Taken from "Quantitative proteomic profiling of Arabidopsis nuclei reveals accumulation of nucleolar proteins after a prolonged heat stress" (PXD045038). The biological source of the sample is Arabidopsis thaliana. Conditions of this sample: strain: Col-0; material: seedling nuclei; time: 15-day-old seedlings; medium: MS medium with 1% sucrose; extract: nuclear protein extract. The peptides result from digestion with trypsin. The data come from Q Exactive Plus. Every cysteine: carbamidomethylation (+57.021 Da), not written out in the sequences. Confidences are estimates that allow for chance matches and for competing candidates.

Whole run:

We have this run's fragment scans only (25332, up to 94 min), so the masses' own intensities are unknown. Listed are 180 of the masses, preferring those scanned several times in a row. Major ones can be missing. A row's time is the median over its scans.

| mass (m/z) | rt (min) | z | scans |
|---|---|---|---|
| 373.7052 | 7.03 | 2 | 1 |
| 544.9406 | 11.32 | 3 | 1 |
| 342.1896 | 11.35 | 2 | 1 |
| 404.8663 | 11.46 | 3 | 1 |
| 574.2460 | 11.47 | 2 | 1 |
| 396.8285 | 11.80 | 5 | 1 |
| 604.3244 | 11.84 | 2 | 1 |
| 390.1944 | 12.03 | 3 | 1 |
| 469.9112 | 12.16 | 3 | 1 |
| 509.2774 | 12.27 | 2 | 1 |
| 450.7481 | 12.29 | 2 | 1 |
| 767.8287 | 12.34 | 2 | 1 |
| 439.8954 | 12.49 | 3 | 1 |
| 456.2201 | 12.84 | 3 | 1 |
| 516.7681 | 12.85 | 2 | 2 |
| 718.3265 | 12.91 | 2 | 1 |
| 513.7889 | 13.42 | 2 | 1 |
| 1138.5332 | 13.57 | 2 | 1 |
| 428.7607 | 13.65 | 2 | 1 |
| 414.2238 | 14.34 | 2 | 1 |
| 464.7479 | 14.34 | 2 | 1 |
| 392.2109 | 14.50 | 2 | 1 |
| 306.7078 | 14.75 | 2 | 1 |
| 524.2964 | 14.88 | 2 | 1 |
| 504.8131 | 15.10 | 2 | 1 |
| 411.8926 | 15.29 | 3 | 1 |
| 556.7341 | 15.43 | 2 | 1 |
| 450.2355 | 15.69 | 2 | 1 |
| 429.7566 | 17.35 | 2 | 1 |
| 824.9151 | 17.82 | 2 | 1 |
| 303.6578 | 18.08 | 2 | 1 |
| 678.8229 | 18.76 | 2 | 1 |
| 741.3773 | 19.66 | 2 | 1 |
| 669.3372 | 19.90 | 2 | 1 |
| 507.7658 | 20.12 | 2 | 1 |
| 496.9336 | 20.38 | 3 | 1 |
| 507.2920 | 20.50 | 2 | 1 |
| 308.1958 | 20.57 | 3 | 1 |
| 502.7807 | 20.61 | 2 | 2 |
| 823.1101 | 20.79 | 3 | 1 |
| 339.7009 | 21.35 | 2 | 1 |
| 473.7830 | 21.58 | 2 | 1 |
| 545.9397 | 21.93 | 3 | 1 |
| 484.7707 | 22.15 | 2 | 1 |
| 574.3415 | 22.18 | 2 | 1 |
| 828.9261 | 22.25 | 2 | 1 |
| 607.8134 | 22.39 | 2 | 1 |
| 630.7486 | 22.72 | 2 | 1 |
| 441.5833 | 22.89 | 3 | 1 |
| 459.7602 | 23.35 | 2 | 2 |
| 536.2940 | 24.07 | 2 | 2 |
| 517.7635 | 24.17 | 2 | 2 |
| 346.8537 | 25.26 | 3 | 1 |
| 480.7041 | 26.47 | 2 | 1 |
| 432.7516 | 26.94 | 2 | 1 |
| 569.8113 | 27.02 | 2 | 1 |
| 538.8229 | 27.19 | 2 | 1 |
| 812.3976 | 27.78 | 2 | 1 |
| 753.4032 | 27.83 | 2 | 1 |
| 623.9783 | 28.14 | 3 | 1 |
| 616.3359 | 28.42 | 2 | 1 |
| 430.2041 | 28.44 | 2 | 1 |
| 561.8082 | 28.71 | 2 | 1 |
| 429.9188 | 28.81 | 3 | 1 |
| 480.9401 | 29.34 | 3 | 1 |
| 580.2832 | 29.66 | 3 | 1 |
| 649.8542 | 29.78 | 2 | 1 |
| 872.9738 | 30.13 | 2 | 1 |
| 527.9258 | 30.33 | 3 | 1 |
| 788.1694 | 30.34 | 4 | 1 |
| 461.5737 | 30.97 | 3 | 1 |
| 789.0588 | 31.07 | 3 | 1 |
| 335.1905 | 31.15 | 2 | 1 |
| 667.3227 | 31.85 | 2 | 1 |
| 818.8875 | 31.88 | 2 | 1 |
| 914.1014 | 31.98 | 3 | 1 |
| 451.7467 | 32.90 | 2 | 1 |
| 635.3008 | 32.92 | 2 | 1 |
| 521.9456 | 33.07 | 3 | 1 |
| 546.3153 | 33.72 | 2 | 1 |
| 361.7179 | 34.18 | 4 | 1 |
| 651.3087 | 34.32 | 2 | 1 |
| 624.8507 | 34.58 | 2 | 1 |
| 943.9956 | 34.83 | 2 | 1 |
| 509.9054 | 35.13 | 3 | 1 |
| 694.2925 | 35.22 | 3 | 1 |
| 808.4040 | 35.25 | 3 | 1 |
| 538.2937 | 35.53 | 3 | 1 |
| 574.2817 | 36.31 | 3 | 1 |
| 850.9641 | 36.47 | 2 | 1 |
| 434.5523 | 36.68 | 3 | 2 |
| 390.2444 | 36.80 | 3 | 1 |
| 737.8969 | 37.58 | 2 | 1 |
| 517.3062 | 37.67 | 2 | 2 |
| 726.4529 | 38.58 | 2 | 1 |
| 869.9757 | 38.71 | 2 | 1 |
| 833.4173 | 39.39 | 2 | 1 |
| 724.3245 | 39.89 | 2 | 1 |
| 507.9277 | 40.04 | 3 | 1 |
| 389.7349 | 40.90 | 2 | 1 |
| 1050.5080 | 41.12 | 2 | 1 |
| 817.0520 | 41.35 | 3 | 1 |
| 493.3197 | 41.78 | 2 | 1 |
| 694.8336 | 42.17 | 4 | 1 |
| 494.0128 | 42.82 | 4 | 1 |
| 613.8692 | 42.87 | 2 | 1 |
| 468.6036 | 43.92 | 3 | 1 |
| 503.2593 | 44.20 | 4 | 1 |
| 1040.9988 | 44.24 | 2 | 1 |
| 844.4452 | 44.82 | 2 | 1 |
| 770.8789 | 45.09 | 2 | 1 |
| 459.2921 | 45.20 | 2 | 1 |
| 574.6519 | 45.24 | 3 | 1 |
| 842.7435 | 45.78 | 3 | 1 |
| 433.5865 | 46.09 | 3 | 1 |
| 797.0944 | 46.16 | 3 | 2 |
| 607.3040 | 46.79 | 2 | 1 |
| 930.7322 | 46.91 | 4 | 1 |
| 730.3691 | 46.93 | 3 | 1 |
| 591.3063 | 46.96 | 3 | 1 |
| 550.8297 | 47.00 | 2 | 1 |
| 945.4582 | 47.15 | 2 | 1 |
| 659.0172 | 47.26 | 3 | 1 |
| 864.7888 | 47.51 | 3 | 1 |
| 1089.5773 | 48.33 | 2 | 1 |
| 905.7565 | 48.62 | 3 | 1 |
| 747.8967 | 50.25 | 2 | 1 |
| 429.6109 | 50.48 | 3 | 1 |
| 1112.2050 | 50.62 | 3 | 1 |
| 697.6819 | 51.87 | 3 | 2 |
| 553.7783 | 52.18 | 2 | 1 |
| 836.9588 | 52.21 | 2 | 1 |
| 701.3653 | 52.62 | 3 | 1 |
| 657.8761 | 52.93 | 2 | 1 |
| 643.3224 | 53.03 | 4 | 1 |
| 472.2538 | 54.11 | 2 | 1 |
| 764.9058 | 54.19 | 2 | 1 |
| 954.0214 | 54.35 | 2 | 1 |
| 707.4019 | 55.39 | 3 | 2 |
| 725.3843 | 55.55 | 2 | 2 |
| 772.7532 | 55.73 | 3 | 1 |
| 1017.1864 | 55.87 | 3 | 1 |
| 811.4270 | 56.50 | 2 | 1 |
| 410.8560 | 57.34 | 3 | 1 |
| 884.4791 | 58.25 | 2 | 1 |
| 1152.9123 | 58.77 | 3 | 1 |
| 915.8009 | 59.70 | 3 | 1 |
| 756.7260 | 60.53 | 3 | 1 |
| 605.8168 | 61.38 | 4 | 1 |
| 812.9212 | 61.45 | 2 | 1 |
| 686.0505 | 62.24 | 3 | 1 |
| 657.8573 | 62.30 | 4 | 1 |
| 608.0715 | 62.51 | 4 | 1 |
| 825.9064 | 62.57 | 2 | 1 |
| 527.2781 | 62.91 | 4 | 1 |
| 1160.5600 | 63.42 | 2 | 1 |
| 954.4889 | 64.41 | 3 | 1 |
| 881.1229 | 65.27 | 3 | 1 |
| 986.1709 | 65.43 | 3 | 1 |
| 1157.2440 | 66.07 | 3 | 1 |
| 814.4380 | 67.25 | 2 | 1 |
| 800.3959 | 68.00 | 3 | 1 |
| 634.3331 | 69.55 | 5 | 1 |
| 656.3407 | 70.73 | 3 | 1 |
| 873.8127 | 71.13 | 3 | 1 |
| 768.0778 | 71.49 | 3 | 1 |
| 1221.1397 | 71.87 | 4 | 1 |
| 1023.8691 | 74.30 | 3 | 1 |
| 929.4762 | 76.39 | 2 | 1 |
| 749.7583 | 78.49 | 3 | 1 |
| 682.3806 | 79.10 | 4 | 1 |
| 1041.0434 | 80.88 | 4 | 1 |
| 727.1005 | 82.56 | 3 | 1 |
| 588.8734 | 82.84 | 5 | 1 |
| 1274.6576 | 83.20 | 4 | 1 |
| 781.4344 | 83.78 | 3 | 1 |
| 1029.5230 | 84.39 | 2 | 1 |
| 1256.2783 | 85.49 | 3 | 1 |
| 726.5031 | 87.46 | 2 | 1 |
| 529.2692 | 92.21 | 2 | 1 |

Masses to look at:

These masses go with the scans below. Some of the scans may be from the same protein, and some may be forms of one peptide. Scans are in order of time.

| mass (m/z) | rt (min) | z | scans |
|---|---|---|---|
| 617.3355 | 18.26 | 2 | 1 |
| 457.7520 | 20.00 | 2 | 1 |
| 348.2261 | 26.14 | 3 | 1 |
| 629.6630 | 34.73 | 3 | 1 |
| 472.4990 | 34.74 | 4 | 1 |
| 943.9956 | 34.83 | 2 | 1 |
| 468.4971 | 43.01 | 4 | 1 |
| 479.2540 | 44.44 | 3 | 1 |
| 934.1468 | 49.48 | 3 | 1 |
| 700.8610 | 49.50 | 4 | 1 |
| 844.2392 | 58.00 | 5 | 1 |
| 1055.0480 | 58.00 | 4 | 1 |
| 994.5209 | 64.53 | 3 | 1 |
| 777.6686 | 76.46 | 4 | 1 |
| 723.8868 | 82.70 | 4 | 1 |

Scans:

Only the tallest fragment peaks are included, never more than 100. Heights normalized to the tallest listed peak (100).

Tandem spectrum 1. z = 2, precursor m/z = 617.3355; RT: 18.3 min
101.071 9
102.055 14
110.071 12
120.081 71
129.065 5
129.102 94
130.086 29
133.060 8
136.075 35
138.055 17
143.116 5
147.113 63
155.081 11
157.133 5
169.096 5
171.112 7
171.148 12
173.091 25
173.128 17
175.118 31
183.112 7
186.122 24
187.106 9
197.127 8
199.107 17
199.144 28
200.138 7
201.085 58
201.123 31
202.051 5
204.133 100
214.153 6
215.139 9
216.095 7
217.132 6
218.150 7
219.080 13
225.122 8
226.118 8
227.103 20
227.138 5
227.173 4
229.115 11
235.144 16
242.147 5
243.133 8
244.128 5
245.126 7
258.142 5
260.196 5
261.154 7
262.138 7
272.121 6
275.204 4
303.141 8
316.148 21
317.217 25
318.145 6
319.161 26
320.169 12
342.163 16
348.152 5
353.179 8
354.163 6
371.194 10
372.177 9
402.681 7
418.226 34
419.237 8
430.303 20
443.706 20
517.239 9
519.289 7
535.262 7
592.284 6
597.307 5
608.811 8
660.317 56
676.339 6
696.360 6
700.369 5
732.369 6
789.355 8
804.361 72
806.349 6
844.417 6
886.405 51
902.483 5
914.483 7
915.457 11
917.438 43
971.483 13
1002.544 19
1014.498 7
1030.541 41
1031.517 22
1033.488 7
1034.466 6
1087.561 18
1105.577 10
Candidate: YRSQGPDLLGK
Confidence in the match: high
Close rivals: none close
Source protein: Glutathione S-transferase F9 (GSTF9, O80852) (or a close relative)
Explained peaks:
204.133  y2
129.102  y1-H2O
804.361  b7
147.113  y1
917.438  b8
1030.541  b9
136.075  imm. Y
130.086  y1-NH3
317.217  y3
186.122  y2-H2O
430.303  y4
1087.561  b10
320.169  b2
101.071  imm. Q
187.106  y2-NH3
608.811  p-NH3++
303.141  b2-NH3
535.262  b4
402.681  b7++
914.483  y9
592.284  b5

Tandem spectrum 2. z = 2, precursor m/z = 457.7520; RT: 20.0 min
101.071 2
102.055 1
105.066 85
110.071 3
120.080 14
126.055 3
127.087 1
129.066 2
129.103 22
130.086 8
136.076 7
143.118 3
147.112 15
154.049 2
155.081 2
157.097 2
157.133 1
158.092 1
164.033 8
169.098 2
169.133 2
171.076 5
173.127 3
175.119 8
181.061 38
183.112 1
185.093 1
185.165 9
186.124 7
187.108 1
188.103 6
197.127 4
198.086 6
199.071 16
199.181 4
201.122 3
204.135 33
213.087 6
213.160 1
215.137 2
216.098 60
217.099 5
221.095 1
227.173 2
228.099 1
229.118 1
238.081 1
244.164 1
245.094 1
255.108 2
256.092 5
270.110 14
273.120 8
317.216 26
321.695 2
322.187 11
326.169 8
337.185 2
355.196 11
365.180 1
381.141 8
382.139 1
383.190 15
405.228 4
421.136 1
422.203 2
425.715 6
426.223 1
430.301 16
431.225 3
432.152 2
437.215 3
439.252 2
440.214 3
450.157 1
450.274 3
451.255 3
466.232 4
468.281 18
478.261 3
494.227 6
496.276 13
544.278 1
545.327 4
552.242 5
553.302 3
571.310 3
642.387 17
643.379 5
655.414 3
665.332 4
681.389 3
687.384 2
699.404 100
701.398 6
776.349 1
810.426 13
Relative to scan 1, the neutral mass is about 319.17 Da lighter. The peaks in common include that scan's y1, y2, y3 and y4. Shifted by that mass: scan 1's b4 to 216.098 (b2 here), b5 to 273.120 (b3 here).
Candidate: SQGPDLLGK
Confidence in the match: high
Close rivals: none close
Source protein: Glutathione S-transferase F9 (GSTF9, O80852) (or a close relative)
Explained peaks:
699.404  y7
216.098  b2
204.135  y2
317.216  y3
129.103  y1-H2O
642.387  y6
199.071  b2-NH3
430.301  y4
147.112  y1
383.190  int. GPDL
270.110  int. GPD
810.426  y8-NH3
496.276  int. PDLLG
273.120  b3
326.169  int. PDL
130.086  y1-NH3
186.124  y2-H2O
213.087  int. PD
198.086  b2-H2O
188.103  a2
256.092  b3-NH3
545.327  y5
199.181  int. LL-CO
405.228  y8-H2O++
681.389  y7-H2O
201.122  int. DL-CO
227.173  int. LL
439.252  int. PDLL
321.695  y6++
155.081  int. GP
255.108  b3-H2O
101.071  imm. Q
185.093  int. PD-CO
187.108  y2-NH3
229.118  int. DL
127.087  int. GP-CO

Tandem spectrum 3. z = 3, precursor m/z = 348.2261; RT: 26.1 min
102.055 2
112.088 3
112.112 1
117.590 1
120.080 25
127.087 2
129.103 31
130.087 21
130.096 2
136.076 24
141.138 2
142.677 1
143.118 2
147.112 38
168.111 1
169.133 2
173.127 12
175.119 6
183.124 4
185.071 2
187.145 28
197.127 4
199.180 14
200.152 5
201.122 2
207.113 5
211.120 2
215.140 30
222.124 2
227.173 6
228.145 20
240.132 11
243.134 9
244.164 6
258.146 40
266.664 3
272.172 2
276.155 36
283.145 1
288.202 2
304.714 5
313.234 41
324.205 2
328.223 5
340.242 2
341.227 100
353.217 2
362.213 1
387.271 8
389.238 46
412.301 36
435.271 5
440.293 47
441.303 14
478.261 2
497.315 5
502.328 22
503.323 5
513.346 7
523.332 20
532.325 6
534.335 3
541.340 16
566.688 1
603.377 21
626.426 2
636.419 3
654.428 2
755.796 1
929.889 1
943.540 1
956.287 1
Candidate: RALVTLIEK
Confidence in the match: high
Close rivals: none close
Source protein: Glutathione S-transferase F9 (GSTF9, O80852)
Explained peaks:
341.227  b3
440.293  b4
389.238  y3
313.234  a3
258.146  y2-H2O
147.112  y1
276.155  y2
412.301  a4
129.103  y1-H2O
215.140  int. TL
187.145  int. TL-CO
502.328  y4
130.087  y1-NH3
603.377  y5
228.145  b2
523.332  b5-H2O
541.340  b5
199.180  int. LI-CO
173.127  int. VT-CO
243.134  int. IE
513.346  a5
227.173  int. LI
435.271  y8-NH3++
200.152  a2
328.223  int. TLI
197.127  int. TL-H2O
112.088  imm. R-NH3
636.419  b6-H2O
201.122  int. VT
654.428  b6
211.120  b2-NH3
324.205  b3-NH3
102.055  imm. E

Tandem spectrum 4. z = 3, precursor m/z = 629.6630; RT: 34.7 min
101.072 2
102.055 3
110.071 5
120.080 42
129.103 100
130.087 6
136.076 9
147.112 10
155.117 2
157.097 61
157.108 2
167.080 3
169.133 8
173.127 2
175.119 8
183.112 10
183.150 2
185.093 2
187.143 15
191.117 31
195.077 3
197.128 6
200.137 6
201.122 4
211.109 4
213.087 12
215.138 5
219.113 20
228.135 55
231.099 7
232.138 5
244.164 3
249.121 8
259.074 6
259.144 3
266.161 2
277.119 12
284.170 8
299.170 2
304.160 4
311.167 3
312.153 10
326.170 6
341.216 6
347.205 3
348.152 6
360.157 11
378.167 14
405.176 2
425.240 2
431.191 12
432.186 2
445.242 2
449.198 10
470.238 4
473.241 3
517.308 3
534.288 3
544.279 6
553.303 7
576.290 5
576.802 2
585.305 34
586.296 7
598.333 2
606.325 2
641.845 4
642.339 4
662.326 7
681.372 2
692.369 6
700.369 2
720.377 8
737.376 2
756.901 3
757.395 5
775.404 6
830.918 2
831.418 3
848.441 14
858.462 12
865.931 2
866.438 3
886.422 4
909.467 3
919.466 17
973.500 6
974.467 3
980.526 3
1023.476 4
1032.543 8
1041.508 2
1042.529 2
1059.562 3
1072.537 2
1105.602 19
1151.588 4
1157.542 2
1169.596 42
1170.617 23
Candidate: GVAFETIPVDLM[Oxidation]KGEHK
Confidence in the match: high
Close rivals: none close
Source protein: Glutathione S-transferase F9 (GSTF9, O80852)
Explained peaks:
129.103  a2
157.097  b2
228.135  b3
120.080  imm. F
1169.596  y10
585.305  y10++
191.117  int. AF-CO
219.113  int. AF
1105.602  y10-CH4SO
187.143  int. TI-CO
378.167  int. FET
213.087  int. ET-H2O
277.119  int. FE
858.462  y7
360.157  int. FET-H2O
312.153  int. PVD
147.112  y1
169.133  int. PV-CO
284.170  y2
249.121  int. FE-CO
553.303  y10-CH4SO++
231.099  int. ET
200.137  a3
130.087  y1-NH3
197.128  int. PV
692.369  y12++
110.071  imm. H
215.138  int. TI
576.290  y10-H2O++
470.238  y4
1151.588  y10-H2O
641.845  y11++
866.438  y15++ iso1
756.901  y13++
102.055  imm. E
700.369  b7-H2O
865.931  y15++
598.333  y5
266.161  y2-H2O
681.372  y6-CH4SO
1072.537  y9
425.240  int. IPVD

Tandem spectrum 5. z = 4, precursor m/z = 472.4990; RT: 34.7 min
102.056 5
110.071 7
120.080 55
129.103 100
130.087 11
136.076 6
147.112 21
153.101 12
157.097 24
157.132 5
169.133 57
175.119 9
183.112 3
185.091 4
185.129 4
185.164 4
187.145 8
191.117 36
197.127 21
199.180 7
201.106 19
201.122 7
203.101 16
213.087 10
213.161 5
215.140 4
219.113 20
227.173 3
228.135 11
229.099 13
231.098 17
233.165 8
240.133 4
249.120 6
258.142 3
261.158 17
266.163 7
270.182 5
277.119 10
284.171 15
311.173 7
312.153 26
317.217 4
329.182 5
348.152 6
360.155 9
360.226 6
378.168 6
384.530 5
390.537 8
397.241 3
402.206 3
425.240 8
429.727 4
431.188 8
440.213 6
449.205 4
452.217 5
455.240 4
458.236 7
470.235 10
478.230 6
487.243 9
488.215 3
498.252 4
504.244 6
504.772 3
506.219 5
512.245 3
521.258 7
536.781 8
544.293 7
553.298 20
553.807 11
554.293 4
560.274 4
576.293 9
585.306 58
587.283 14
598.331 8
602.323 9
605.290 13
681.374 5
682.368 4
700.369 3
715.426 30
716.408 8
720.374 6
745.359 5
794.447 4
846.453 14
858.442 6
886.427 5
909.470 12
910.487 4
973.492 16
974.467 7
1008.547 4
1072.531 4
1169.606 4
The same neutral mass as scan 4, at another charge and at about the same time. The peaks in common include that scan's y1, y2, y4, y5, y7, y9, y10 and y10++.
Candidate: GVAFETIPVDLM[Oxidation]KGEHK
Confidence in the match: high
Close rivals: none close
Source protein: Glutathione S-transferase F9 (GSTF9, O80852)
Explained peaks:
129.103  a2
585.306  y10++
120.080  imm. F
312.153  int. PVD
157.097  b2
147.112  y1
973.492  y8
284.171  y2
587.283  b6-H2O
605.290  b6
228.135  b3
130.087  y1-NH3
470.235  y4
576.293  y10-H2O++
487.243  y8++
360.155  int. FET-H2O
425.240  int. IPVD
390.537  y10+++
598.331  y5
536.781  y9++
266.163  y2-H2O
110.071  imm. H
858.442  y7
378.168  int. FET
504.244  b5
348.152  int. AFE
478.230  y8-H2O++
745.359  y6
102.056  imm. E
452.217  y4-H2O
449.205  int. AFET
794.447  y7-CH4SO
1072.531  y9
429.727  y7++
1169.606  y10
455.240  y8-CH4SO++
1008.547  y9-CH4SO
700.369  b7-H2O

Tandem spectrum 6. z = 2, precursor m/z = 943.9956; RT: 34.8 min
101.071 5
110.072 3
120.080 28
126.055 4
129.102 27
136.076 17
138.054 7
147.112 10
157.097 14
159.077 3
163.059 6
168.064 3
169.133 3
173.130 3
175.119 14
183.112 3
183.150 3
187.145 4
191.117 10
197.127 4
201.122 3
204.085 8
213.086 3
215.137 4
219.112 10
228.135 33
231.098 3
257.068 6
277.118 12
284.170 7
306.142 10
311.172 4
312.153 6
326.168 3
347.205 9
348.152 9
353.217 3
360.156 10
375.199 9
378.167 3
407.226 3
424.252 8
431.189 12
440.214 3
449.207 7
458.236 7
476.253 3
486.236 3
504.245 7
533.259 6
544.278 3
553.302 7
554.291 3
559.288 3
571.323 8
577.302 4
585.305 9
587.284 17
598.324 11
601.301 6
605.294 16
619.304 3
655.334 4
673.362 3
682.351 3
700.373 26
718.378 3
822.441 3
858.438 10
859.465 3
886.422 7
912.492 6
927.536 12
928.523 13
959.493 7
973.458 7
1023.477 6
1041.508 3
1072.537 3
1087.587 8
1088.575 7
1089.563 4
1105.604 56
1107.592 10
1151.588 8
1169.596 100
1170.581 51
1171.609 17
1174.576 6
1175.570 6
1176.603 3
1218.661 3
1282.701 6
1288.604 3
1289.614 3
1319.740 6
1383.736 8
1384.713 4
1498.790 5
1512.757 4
Same neutral mass as scan 4, in a different charge state and at about the same time. Shared peaks include scan 4's b2, b3, y1, y2, y5, y9, y10 and y10++.
Candidate: GVAFETIPVDLM[Oxidation]KGEHK
Confidence in the match: high
Close rivals: none close
Source protein: Glutathione S-transferase F9 (GSTF9, O80852)
Explained peaks:
1169.596  y10
228.135  b3
120.080  imm. F
129.102  a2
700.373  b7-H2O
587.284  b6-H2O
605.294  b6
157.097  b2
277.118  int. FE
598.324  y5
191.117  int. AF-CO
360.156  int. FET-H2O
219.112  int. AF
858.438  y7
147.112  y1
585.305  y10++
375.199  b4
347.205  a4
348.152  int. AFE
1151.588  y10-H2O
1383.736  y12
553.302  y10-CH4SO++
284.170  y2
973.458  y8
504.245  b5
1282.701  y11
312.153  int. PVD
187.145  int. TI-CO
1512.757  y13
197.127  int. PV
215.137  int. TI
378.167  int. FET
718.378  b7
110.072  imm. H
231.098  int. ET
213.086  int. ET-H2O
1072.537  y9
169.133  int. PV-CO
486.236  b5-H2O

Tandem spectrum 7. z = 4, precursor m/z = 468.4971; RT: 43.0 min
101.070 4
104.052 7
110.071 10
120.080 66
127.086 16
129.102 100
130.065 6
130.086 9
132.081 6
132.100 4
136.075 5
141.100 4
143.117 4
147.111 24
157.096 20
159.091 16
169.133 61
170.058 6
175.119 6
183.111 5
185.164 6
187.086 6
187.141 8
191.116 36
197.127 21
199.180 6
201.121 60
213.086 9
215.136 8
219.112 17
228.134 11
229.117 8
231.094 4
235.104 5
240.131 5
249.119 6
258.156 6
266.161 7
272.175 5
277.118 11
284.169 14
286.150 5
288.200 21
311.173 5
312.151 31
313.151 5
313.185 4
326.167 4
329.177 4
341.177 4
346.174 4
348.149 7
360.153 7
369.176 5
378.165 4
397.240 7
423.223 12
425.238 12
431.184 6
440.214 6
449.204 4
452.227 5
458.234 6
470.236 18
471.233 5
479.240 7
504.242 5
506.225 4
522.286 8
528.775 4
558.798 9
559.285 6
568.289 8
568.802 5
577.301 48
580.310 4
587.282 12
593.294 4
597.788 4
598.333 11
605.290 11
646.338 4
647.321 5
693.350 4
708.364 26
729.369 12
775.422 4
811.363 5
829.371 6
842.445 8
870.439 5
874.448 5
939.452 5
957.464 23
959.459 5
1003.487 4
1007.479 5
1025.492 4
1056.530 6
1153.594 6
Relative to scan 5, this peptide measures about 16.01 Da lighter. Recurring here: scan 5's b2, b3, b5, b6, y1, y2, y4 and y5. Shifted by that mass, divided by the ion's charge: that scan's y7 to 842.445, y8 to 957.464, y8++ to 479.240, y9 to 1056.530, y9++ to 528.775.
Candidate: GVAFETIPVDLMKGEHK
Confidence in the match: high
Close rivals: none close
Source protein: Glutathione S-transferase F9 (GSTF9, O80852)
Explained peaks:
129.102  a2
120.080  imm. F
169.133  int. PV-CO
201.121  int. DL-CO
577.301  y10++
191.116  int. AF-CO
312.151  int. PVD
147.111  y1
957.464  y8
197.127  int. PV
157.096  b2
470.236  y4
219.112  int. AF
284.169  y2
425.238  int. IPVD
729.369  y6
587.282  b6-H2O
277.118  int. FE
598.333  y5
605.290  b6
228.134  b3
110.071  imm. H
213.086  int. ET-H2O
130.086  y1-NH3
842.445  y7
187.141  int. TI-CO
568.289  y10-H2O++
229.117  int. DL
215.136  int. TI
266.161  y2-H2O
360.153  int. DLM
479.240  y8++
104.052  imm. M
1056.530  y9
1153.594  y10
249.119  int. FE-CO
504.242  b5
939.452  y8-H2O
452.227  y4-H2O
231.094  int. ET
528.775  y9++
580.310  y5-H2O
378.165  int. FET

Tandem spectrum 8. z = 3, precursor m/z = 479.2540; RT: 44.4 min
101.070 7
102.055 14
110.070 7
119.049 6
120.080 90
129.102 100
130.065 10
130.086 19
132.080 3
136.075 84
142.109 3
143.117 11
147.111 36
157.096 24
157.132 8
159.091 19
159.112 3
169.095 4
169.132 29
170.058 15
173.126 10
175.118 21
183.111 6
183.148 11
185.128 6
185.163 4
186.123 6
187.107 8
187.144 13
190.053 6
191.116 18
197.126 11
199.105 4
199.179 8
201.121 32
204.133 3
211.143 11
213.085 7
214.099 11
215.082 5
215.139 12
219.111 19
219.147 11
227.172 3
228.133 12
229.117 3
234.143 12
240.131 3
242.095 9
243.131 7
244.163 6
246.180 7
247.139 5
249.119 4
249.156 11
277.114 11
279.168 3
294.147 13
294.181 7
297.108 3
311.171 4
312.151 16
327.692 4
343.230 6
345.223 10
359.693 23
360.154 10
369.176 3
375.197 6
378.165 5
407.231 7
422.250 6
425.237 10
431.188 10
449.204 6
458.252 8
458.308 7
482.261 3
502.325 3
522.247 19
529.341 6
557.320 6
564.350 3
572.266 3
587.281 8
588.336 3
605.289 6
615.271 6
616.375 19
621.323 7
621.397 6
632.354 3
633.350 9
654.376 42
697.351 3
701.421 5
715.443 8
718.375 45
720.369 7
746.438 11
Compared with scan 5, this peptide measures about 451.23 Da lighter. The peaks in common include scan 5's b2, b3, b6 and y1. Moved by the same mass, divided by the ion's charge: scan 5's y9++ to 311.171 (y5++ here), y10++ to 359.693 (y6++ here).
Candidate: GVAFETIPVDLM[Oxidation]K
Confidence in the match: high
Close rivals: none close
Source protein: Glutathione S-transferase F9 (GSTF9, O80852)
Explained peaks:
129.102  a2
120.080  imm. F
718.375  b7
654.376  y6-CH4SO
147.111  y1
157.096  b2
359.693  y6++
130.086  y1-NH3
102.055  imm. E
294.147  y2
228.133  b3
360.154  int. FET-H2O
425.237  int. IPVD
587.281  b6-H2O
458.252  y8-NH3++
621.323  y5
407.231  y3
343.230  y3-CH4SO
605.289  b6
449.204  int. AFET
375.197  b4
378.165  int. FET
311.171  y5++
327.692  y6-CH4SO++
279.168  y5-CH4SO++

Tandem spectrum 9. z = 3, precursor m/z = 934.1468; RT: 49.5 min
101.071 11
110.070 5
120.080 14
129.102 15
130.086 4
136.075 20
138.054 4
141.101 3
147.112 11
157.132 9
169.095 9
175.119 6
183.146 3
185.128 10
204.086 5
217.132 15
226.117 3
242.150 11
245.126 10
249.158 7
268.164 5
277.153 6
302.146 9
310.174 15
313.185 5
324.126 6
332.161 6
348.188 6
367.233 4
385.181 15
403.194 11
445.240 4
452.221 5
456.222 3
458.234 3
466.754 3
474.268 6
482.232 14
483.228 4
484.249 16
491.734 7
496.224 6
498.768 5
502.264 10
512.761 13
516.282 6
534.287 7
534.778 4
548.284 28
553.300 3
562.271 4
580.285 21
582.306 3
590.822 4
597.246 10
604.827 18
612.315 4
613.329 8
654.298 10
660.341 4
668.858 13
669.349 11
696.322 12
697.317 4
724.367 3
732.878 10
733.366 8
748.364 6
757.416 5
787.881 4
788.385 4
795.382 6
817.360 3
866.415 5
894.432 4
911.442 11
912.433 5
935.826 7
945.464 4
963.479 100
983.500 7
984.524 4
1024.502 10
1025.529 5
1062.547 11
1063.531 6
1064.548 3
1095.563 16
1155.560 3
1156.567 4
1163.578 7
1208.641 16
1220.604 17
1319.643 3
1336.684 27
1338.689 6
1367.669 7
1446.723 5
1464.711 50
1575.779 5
Candidate: GEHKQPAYLALQPFGTVPAVVDGDYK
Confidence in the match: high
Close rivals: none close
Source protein: Glutathione S-transferase F9 (GSTF9, O80852)
Explained peaks:
963.479  y9
1464.711  y14
548.284  b10++
1336.684  b12
580.285  b5
136.075  imm. Y
604.827  b11++
1220.604  y12
1208.641  b11
1095.563  b10
129.102  y1-H2O
310.174  y2
217.132  int. PF-CO
482.232  y4
120.080  imm. F
668.858  b12++
512.761  b9++
696.322  y6
1062.547  y10
242.150  int. LQ
911.442  b8
101.071  imm. Q
403.194  int. PFGT
147.112  y1
185.128  int. LA
502.264  int. PFGTV
597.246  y5
1024.502  b9
245.126  int. PF
732.878  y14++
157.132  int. LA-CO
169.095  int. PA
302.146  int. PFG
1163.578  y11
249.158  int. YL-CO
1367.669  y13
348.188  int. AYL
324.126  b3
277.153  int. YL
516.282  int. PAYLA
748.364  b7
795.382  y7
110.070  imm. H
268.164  int. VPA
1446.723  y14-H2O
1575.779  y15-NH3
452.221  b4
866.415  y8
313.185  int. ALQ
445.240  int. PAYL
660.341  b12-NH3++
788.385  y15-NH3++
945.464  y9-H2O
367.233  int. VPAV
787.881  y15-H2O++
562.271  b5-H2O
130.086  y1-NH3
1319.643  b12-NH3
141.101  int. PA-CO
456.222  b8++
724.367  y14-NH3++
226.117  int. QP
582.306  y11++

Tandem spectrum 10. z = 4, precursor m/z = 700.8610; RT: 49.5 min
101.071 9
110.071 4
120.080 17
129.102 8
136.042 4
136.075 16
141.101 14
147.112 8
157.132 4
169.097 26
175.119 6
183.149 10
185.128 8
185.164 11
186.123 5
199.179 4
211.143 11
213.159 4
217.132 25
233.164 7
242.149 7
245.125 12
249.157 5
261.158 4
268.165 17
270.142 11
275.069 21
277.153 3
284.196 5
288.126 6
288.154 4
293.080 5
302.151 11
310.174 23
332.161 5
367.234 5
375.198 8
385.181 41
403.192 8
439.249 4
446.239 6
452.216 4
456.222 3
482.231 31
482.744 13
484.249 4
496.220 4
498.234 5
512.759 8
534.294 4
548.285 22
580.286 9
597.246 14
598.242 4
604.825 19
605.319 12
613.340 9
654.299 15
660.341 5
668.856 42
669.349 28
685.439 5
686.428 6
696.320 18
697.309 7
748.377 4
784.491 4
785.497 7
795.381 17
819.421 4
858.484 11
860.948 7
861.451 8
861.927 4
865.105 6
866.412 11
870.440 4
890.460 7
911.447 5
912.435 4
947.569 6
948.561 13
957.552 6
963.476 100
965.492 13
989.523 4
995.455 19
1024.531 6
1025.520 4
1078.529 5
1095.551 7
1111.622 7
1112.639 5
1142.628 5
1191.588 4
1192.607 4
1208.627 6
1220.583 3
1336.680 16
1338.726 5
The same neutral mass as scan 9, at another charge and at about the same time. Shared peaks include that scan's y1, y2, y4, y5, y6, y7, y8 and y9.
Candidate: GEHKQPAYLALQPFGTVPAVVDGDYK
Confidence in the match: high
Close rivals: none close
Source protein: Glutathione S-transferase F9 (GSTF9, O80852)
Explained peaks:
963.476  y9
668.856  b12++
482.231  y4
669.349  b19+++
169.097  int. PA
217.132  int. PF-CO
310.174  y2
548.285  b10++
604.825  b11++
696.320  y6
120.080  imm. F
268.165  int. VPA
795.381  y7
1336.680  b12
136.075  imm. Y
141.101  int. PA-CO
597.246  y5
245.125  int. PF
866.412  y8
302.151  int. PFG
101.071  imm. Q
580.286  b5
129.102  y1-H2O
861.451  b16-NH3++
185.128  int. LA
147.112  y1
512.759  b9++
242.149  int. LQ
860.948  b16-H2O++
1095.551  b10
446.239  b12+++
1024.531  b9
1208.627  b11
911.447  b8
660.341  b12-NH3++
332.161  int. PAY
367.234  int. VPAV
1078.529  b10-NH3
249.157  int. YL-CO
157.132  int. LA-CO
819.421  b15++
110.071  imm. H
452.216  b4
748.377  b7
456.222  b8++
277.153  int. YL

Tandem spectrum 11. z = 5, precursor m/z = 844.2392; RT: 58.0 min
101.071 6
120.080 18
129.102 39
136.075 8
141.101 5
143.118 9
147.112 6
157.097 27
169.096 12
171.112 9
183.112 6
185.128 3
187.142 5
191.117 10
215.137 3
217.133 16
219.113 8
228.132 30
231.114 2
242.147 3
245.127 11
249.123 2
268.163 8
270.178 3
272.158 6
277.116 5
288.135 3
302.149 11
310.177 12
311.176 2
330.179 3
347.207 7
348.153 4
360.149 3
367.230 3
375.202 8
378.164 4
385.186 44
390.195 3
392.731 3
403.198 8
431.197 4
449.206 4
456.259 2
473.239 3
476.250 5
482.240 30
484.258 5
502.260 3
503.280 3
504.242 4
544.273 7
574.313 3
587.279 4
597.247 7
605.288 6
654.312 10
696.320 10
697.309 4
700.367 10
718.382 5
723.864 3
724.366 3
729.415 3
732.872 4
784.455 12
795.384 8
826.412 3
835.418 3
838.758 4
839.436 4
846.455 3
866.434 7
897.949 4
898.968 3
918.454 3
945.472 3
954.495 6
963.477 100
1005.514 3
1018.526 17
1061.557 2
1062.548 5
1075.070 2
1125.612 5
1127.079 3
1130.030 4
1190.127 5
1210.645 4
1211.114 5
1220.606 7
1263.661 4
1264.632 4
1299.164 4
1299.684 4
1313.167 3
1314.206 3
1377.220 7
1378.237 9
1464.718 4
Against scan 6, this peptide measures about 2330.18 Da heavier. Recurring here: scan 6's b2, b3, b4, b5, b6, b7 and y1.
Candidate: GVAFETIPVDLM[Oxidation]KGEHKQPAYLALQPFGTVPAVVDGDYK
Confidence in the match: fairly high
Close rivals: none close
Source protein: Glutathione S-transferase F9 (GSTF9, O80852)
Explained peaks:
963.477  y9
129.102  a2
482.240  y9++
228.132  b3
157.097  b2
120.080  imm. F
1018.526  y19-NH3++
217.133  int. PF-CO
169.096  int. PA
310.177  y2
245.127  int. PF
302.149  int. PFG
191.117  int. AF-CO
696.320  y6
700.367  b7-H2O
143.118  int. VA-CO
171.112  int. VA
795.384  y7
403.198  int. PFGT
136.075  imm. Y
375.202  b4
219.113  int. AF
268.163  int. VPA
597.247  y5
347.207  a4
1377.220  b25++
866.434  y8
1220.606  y12
605.288  b6
147.112  y1
101.071  imm. Q
277.116  int. FE
141.101  int. PA-CO
1062.548  y10
718.382  b7
187.142  int. TI-CO
476.250  a5
732.872  y14++
1299.164  y24-NH3++
1464.718  y14
378.164  int. FET
504.242  b5
587.279  b6-H2O
348.153  int. AFE
1313.167  b24++
502.260  int. PFGTV
215.137  int. TI
945.472  y9-H2O
724.366  y14-NH3++
242.147  int. LQ
367.230  int. VPAV
270.178  int. AVV
723.864  y14-H2O++
473.239  y9-H2O++
185.128  int. LA
249.123  int. FE-CO

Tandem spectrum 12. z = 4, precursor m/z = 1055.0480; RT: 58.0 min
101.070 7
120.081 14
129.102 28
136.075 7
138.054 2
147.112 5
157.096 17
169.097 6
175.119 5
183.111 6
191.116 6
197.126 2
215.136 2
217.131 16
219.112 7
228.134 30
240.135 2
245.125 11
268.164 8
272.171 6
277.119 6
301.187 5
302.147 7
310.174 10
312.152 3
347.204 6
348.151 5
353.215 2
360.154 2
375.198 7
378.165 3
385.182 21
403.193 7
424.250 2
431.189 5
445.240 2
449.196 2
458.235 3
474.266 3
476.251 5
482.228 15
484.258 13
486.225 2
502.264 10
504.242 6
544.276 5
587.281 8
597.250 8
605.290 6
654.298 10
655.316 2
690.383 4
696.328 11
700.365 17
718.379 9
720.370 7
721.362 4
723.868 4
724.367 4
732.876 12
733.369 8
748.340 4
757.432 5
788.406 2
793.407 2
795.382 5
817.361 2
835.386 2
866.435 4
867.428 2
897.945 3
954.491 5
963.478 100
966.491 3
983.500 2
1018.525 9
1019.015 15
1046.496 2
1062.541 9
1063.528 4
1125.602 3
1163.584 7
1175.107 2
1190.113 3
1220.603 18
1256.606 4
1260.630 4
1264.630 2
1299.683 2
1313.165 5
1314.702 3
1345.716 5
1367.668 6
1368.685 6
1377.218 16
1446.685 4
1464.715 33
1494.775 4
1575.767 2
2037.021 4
The same neutral mass as scan 11, in a different charge state and at about the same time. Recurring here: scan 11's y6, y7, y8, y9, y10, y12, y14 and y14++.
Candidate: GVAFETIPVDLM[Oxidation]KGEHKQPAYLALQPFGTVPAVVDGDYK
Confidence in the match: high
Close rivals: none close
Source protein: Glutathione S-transferase F9 (GSTF9, O80852)
Explained peaks:
963.478  y9
1464.715  y14
228.134  b3
129.102  a2
1220.603  y12
700.365  b7-H2O
157.096  b2
1377.218  b25++
482.228  y4
120.081  imm. F
732.876  y14++
696.328  y6
310.174  y2
502.264  int. PFGTV
1018.525  y19-NH3++
1062.541  y10
718.379  b7
587.281  b6-H2O
597.250  y5
268.164  int. VPA
1163.584  y11
375.198  b4
136.075  imm. Y
403.193  int. PFGT
101.070  imm. Q
219.112  int. AF
302.147  int. PFG
605.290  b6
1368.685  b25-NH3++
1367.668  y13
347.204  a4
191.116  int. AF-CO
504.242  b5
169.097  int. PA
277.119  int. FE
147.112  y1
1313.165  b24++
348.151  int. AFE
476.251  a5
795.382  y7
1063.528  y29+++
866.435  y8
724.367  y14-NH3++
690.383  a7
723.868  y14-H2O++
312.152  int. PVD
378.165  int. FET
1175.107  y22++
197.126  int. PV
486.225  b5-H2O
360.154  int. FET-H2O
445.240  int. PAYL
793.407  b15-H2O++
1575.767  y15-NH3
215.136  int. TI

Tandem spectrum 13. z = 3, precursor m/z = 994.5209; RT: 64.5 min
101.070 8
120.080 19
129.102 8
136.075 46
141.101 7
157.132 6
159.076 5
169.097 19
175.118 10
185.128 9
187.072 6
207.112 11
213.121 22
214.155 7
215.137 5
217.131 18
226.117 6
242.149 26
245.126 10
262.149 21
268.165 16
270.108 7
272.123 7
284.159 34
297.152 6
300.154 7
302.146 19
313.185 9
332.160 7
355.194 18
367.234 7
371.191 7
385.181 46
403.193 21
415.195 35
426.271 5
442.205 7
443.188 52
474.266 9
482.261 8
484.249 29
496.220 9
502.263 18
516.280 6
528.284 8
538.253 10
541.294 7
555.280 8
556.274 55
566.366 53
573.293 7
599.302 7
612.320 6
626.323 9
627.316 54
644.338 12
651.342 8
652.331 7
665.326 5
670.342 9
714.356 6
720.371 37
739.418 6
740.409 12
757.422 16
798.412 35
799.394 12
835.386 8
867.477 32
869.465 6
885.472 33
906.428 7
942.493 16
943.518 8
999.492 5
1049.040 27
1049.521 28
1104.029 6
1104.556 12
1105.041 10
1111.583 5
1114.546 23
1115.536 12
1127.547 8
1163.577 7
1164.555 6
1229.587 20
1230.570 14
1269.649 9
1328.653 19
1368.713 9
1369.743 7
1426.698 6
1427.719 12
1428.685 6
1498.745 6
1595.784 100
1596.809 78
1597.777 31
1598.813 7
Candidate: QPAYLALQPFGTVPAVVDGDYKIFESR
Confidence in the match: high
Close rivals: none close
Source protein: Glutathione S-transferase F9 (GSTF9, O80852)
Explained peaks:
1595.784  y14
556.274  b5-NH3
627.316  b6-NH3
443.188  b4-NH3
136.075  imm. Y
798.412  y14++
885.472  b8
867.477  b8-H2O
1049.040  y19++
242.149  int. LQ
1114.546  y9
262.149  y2
403.193  int. PFGT
1229.587  y10
302.146  int. PFG
1328.653  y11
120.080  imm. F
169.097  int. PA
355.194  int. GTVP
502.263  int. PFGTV
942.493  y7
757.422  b7
268.165  int. VPA
1104.556  y20-NH3++
1427.719  y12
644.338  b6
740.409  b7-NH3
538.253  y4
245.126  y2-NH3
175.118  y1
1368.713  b13-H2O
185.128  int. LA
626.323  b6-H2O
1269.649  b12-H2O
313.185  int. ALQ
482.261  int. PAVVD
651.342  y5
555.280  b5-H2O
101.070  a1
442.205  b4-H2O
332.160  int. PAY
371.191  int. VVDG
214.155  int. LQ-CO
272.123  int. VDG
141.101  int. PA-CO
573.293  b5
367.234  int. VPAV
1498.745  y13
714.356  y12++
516.280  int. PAYLA
157.132  int. LA-CO
226.117  b2
297.152  b3
739.418  b7-H2O
1111.583  b10-H2O
159.076  int. GT
426.271  int. LALQ

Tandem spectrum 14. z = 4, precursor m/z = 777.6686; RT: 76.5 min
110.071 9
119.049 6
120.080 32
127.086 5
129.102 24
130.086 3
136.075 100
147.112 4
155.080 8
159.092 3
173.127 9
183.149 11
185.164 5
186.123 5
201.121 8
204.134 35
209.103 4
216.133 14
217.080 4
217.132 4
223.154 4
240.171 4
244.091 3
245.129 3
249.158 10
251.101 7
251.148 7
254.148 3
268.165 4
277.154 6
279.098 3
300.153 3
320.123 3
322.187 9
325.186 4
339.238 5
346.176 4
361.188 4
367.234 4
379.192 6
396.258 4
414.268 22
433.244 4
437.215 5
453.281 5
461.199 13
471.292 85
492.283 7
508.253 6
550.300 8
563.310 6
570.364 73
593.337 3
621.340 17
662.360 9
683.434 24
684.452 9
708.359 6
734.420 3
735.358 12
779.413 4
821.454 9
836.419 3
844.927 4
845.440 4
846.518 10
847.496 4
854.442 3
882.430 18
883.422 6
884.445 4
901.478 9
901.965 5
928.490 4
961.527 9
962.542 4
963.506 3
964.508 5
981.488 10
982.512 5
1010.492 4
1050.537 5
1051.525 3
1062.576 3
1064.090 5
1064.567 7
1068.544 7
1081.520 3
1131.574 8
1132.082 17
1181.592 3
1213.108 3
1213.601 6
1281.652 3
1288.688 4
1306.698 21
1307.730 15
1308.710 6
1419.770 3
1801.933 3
Candidate: SKYLAGDFVSLADLAHLPFTDYLVGPIGK
Confidence in the match: high
Close rivals: none close
Source protein: Glutathione S-transferase F9 (GSTF9, O80852)
Explained peaks:
136.075  imm. Y
471.292  y5
570.364  y6
204.134  y2
120.080  imm. F
129.102  y1-H2O
683.434  y7
414.268  y4
1306.698  y12
882.430  b8
1132.082  b21++ iso1
216.133  b2
461.199  int. PFTD
735.358  b7
846.518  y8
249.158  int. YL-CO
981.488  b9
110.071  imm. H
961.527  y9
901.478  b17++
322.187  int. LAH
173.127  int. SL-CO
201.121  int. SL
1131.574  b21++
155.080  int. GP
492.283  b4
1068.544  b10
251.101  int. DY-CO
251.148  int. HL
563.310  b5
1213.601  b22++ iso1
277.154  int. YL
379.192  b3
1308.710  y25++
1064.090  y20++
127.086  int. GP-CO
186.123  y2-H2O
1050.537  b10-H2O
437.215  int. DLAH
147.112  y1
217.080  int. TD
844.927  b16++
325.186  int. GPIG
367.234  int. LVGP
209.103  int. AH
1288.688  y12-H2O
223.154  int. HL-CO
928.490  y17++
217.132  int. PF-CO
433.244  int. YLVG
268.165  int. GPI
361.188  b3-H2O
346.176  int. PFT
396.258  y4-H2O
1213.108  b22++
130.086  y1-NH3
1419.770  y13
279.098  int. DY
254.148  int. VGP
1801.933  b17
1051.525  b10-NH3
300.153  int. LAD
963.506  b9-H2O
320.123  int. GDF
245.129  int. PF
1181.592  b11
1062.576  y10
836.419  b16-NH3++
244.091  int. AGD

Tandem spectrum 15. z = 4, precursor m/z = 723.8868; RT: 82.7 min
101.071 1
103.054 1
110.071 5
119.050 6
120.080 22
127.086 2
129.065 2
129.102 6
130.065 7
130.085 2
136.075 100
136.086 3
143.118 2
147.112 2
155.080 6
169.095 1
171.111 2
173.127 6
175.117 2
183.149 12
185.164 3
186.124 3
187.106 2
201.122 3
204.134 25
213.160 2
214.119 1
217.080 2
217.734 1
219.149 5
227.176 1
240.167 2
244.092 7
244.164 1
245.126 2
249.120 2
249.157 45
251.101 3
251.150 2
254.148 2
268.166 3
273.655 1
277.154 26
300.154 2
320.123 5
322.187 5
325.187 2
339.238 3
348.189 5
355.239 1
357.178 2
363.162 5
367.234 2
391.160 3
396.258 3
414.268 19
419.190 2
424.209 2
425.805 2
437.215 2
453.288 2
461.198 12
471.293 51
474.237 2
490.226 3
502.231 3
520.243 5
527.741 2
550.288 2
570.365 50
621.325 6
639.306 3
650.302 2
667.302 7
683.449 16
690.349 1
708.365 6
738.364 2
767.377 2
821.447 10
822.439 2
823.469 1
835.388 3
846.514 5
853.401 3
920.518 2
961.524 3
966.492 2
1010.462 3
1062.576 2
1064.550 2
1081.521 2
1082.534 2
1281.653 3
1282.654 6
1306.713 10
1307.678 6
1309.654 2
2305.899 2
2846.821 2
Compared with scan 14, this peptide measures about 215.13 Da lighter. The peaks in common include scan 14's y4, y5, y6, y7, y8, y9, y10 and y12. Moved by the same mass: that scan's b4 to 277.154 (b2 here), b5 to 348.189 (b3 here), b7 to 520.243 (b5 here), b8 to 667.302 (b6 here), b10 to 853.401 (b8 here).
Candidate: YLAGDFVSLADLAHLPFTDYLVGPIGK
Confidence in the match: high
Close rivals: none close
Source protein: Glutathione S-transferase F9 (GSTF9, O80852)
Explained peaks:
136.075  imm. Y
471.293  y5
570.365  y6
249.157  a2
277.154  b2
204.134  y2
120.080  imm. F
414.268  y4
683.449  y7
1306.713  y12
667.302  b6
244.092  int. AGD
155.080  int. GP
129.102  y1-H2O
173.127  int. SL-CO
322.187  int. LAH
320.123  int. GDF
348.189  b3
846.514  y8
110.071  imm. H
520.243  b5
186.124  y2-H2O
268.166  int. GPI
502.231  b5-H2O
835.388  b8-H2O
853.401  b8
961.524  y9
201.122  int. SL
185.164  int. LV-CO
396.258  y4-H2O
391.160  int. AGDF
171.111  int. IG
127.086  int. GP-CO
437.215  int. DLAH
254.148  int. VGP
325.187  int. GPIG
213.160  int. LV
1062.576  y10
187.106  y2-NH3
300.154  int. LAD
357.178  int. LAGD
217.080  int. TD
251.150  int. HL
147.112  y1
130.085  y1-NH3
245.126  int. PF
143.118  int. IG-CO
367.234  int. LVGP
129.065  int. AG
966.492  b9
419.190  int. GDFV
101.071  int. AG-CO

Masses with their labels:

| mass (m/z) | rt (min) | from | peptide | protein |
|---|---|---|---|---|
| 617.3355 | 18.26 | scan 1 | YRSQGPDLLGK | GSTF9 (or a close relative) |
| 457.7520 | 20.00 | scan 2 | SQGPDLLGK | GSTF9 (or a close relative) |
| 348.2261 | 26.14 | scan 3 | RALVTLIEK | GSTF9 |
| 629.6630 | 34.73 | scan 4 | GVAFETIPVDLM[Oxidation]KGEHK | GSTF9 |
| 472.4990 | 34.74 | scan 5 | GVAFETIPVDLM[Oxidation]KGEHK | GSTF9 |
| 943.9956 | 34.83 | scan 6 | GVAFETIPVDLM[Oxidation]KGEHK | GSTF9 |
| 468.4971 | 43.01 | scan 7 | GVAFETIPVDLMKGEHK | GSTF9 |
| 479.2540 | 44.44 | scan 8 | GVAFETIPVDLM[Oxidation]K | GSTF9 |
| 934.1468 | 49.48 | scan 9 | GEHKQPAYLALQPFGTVPAVVDGDYK | GSTF9 |
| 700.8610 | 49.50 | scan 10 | GEHKQPAYLALQPFGTVPAVVDGDYK | GSTF9 |
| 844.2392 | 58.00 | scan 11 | GVAFETIPVDLM[Oxidation]KGEHKQPAYLALQPFGTVPAVVDGDYK | GSTF9 |
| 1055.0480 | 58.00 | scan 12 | GVAFETIPVDLM[Oxidation]KGEHKQPAYLALQPFGTVPAVVDGDYK | GSTF9 |
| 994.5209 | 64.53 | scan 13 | QPAYLALQPFGTVPAVVDGDYKIFESR | GSTF9 |
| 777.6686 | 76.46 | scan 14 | SKYLAGDFVSLADLAHLPFTDYLVGPIGK | GSTF9 |
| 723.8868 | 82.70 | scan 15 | YLAGDFVSLADLAHLPFTDYLVGPIGK | GSTF9 |

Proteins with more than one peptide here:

- Scans 1, 2, 3, 4, 5, 6, 7, 8, 9, 10, 11, 12, 13, 14 and 15: 10 peptides of Glutathione S-transferase F9 (GSTF9, O80852). These scans cover residues 15-67, 77-87 and 153-181 of its 215 residues. 2 of the peptides could also come from a close relative.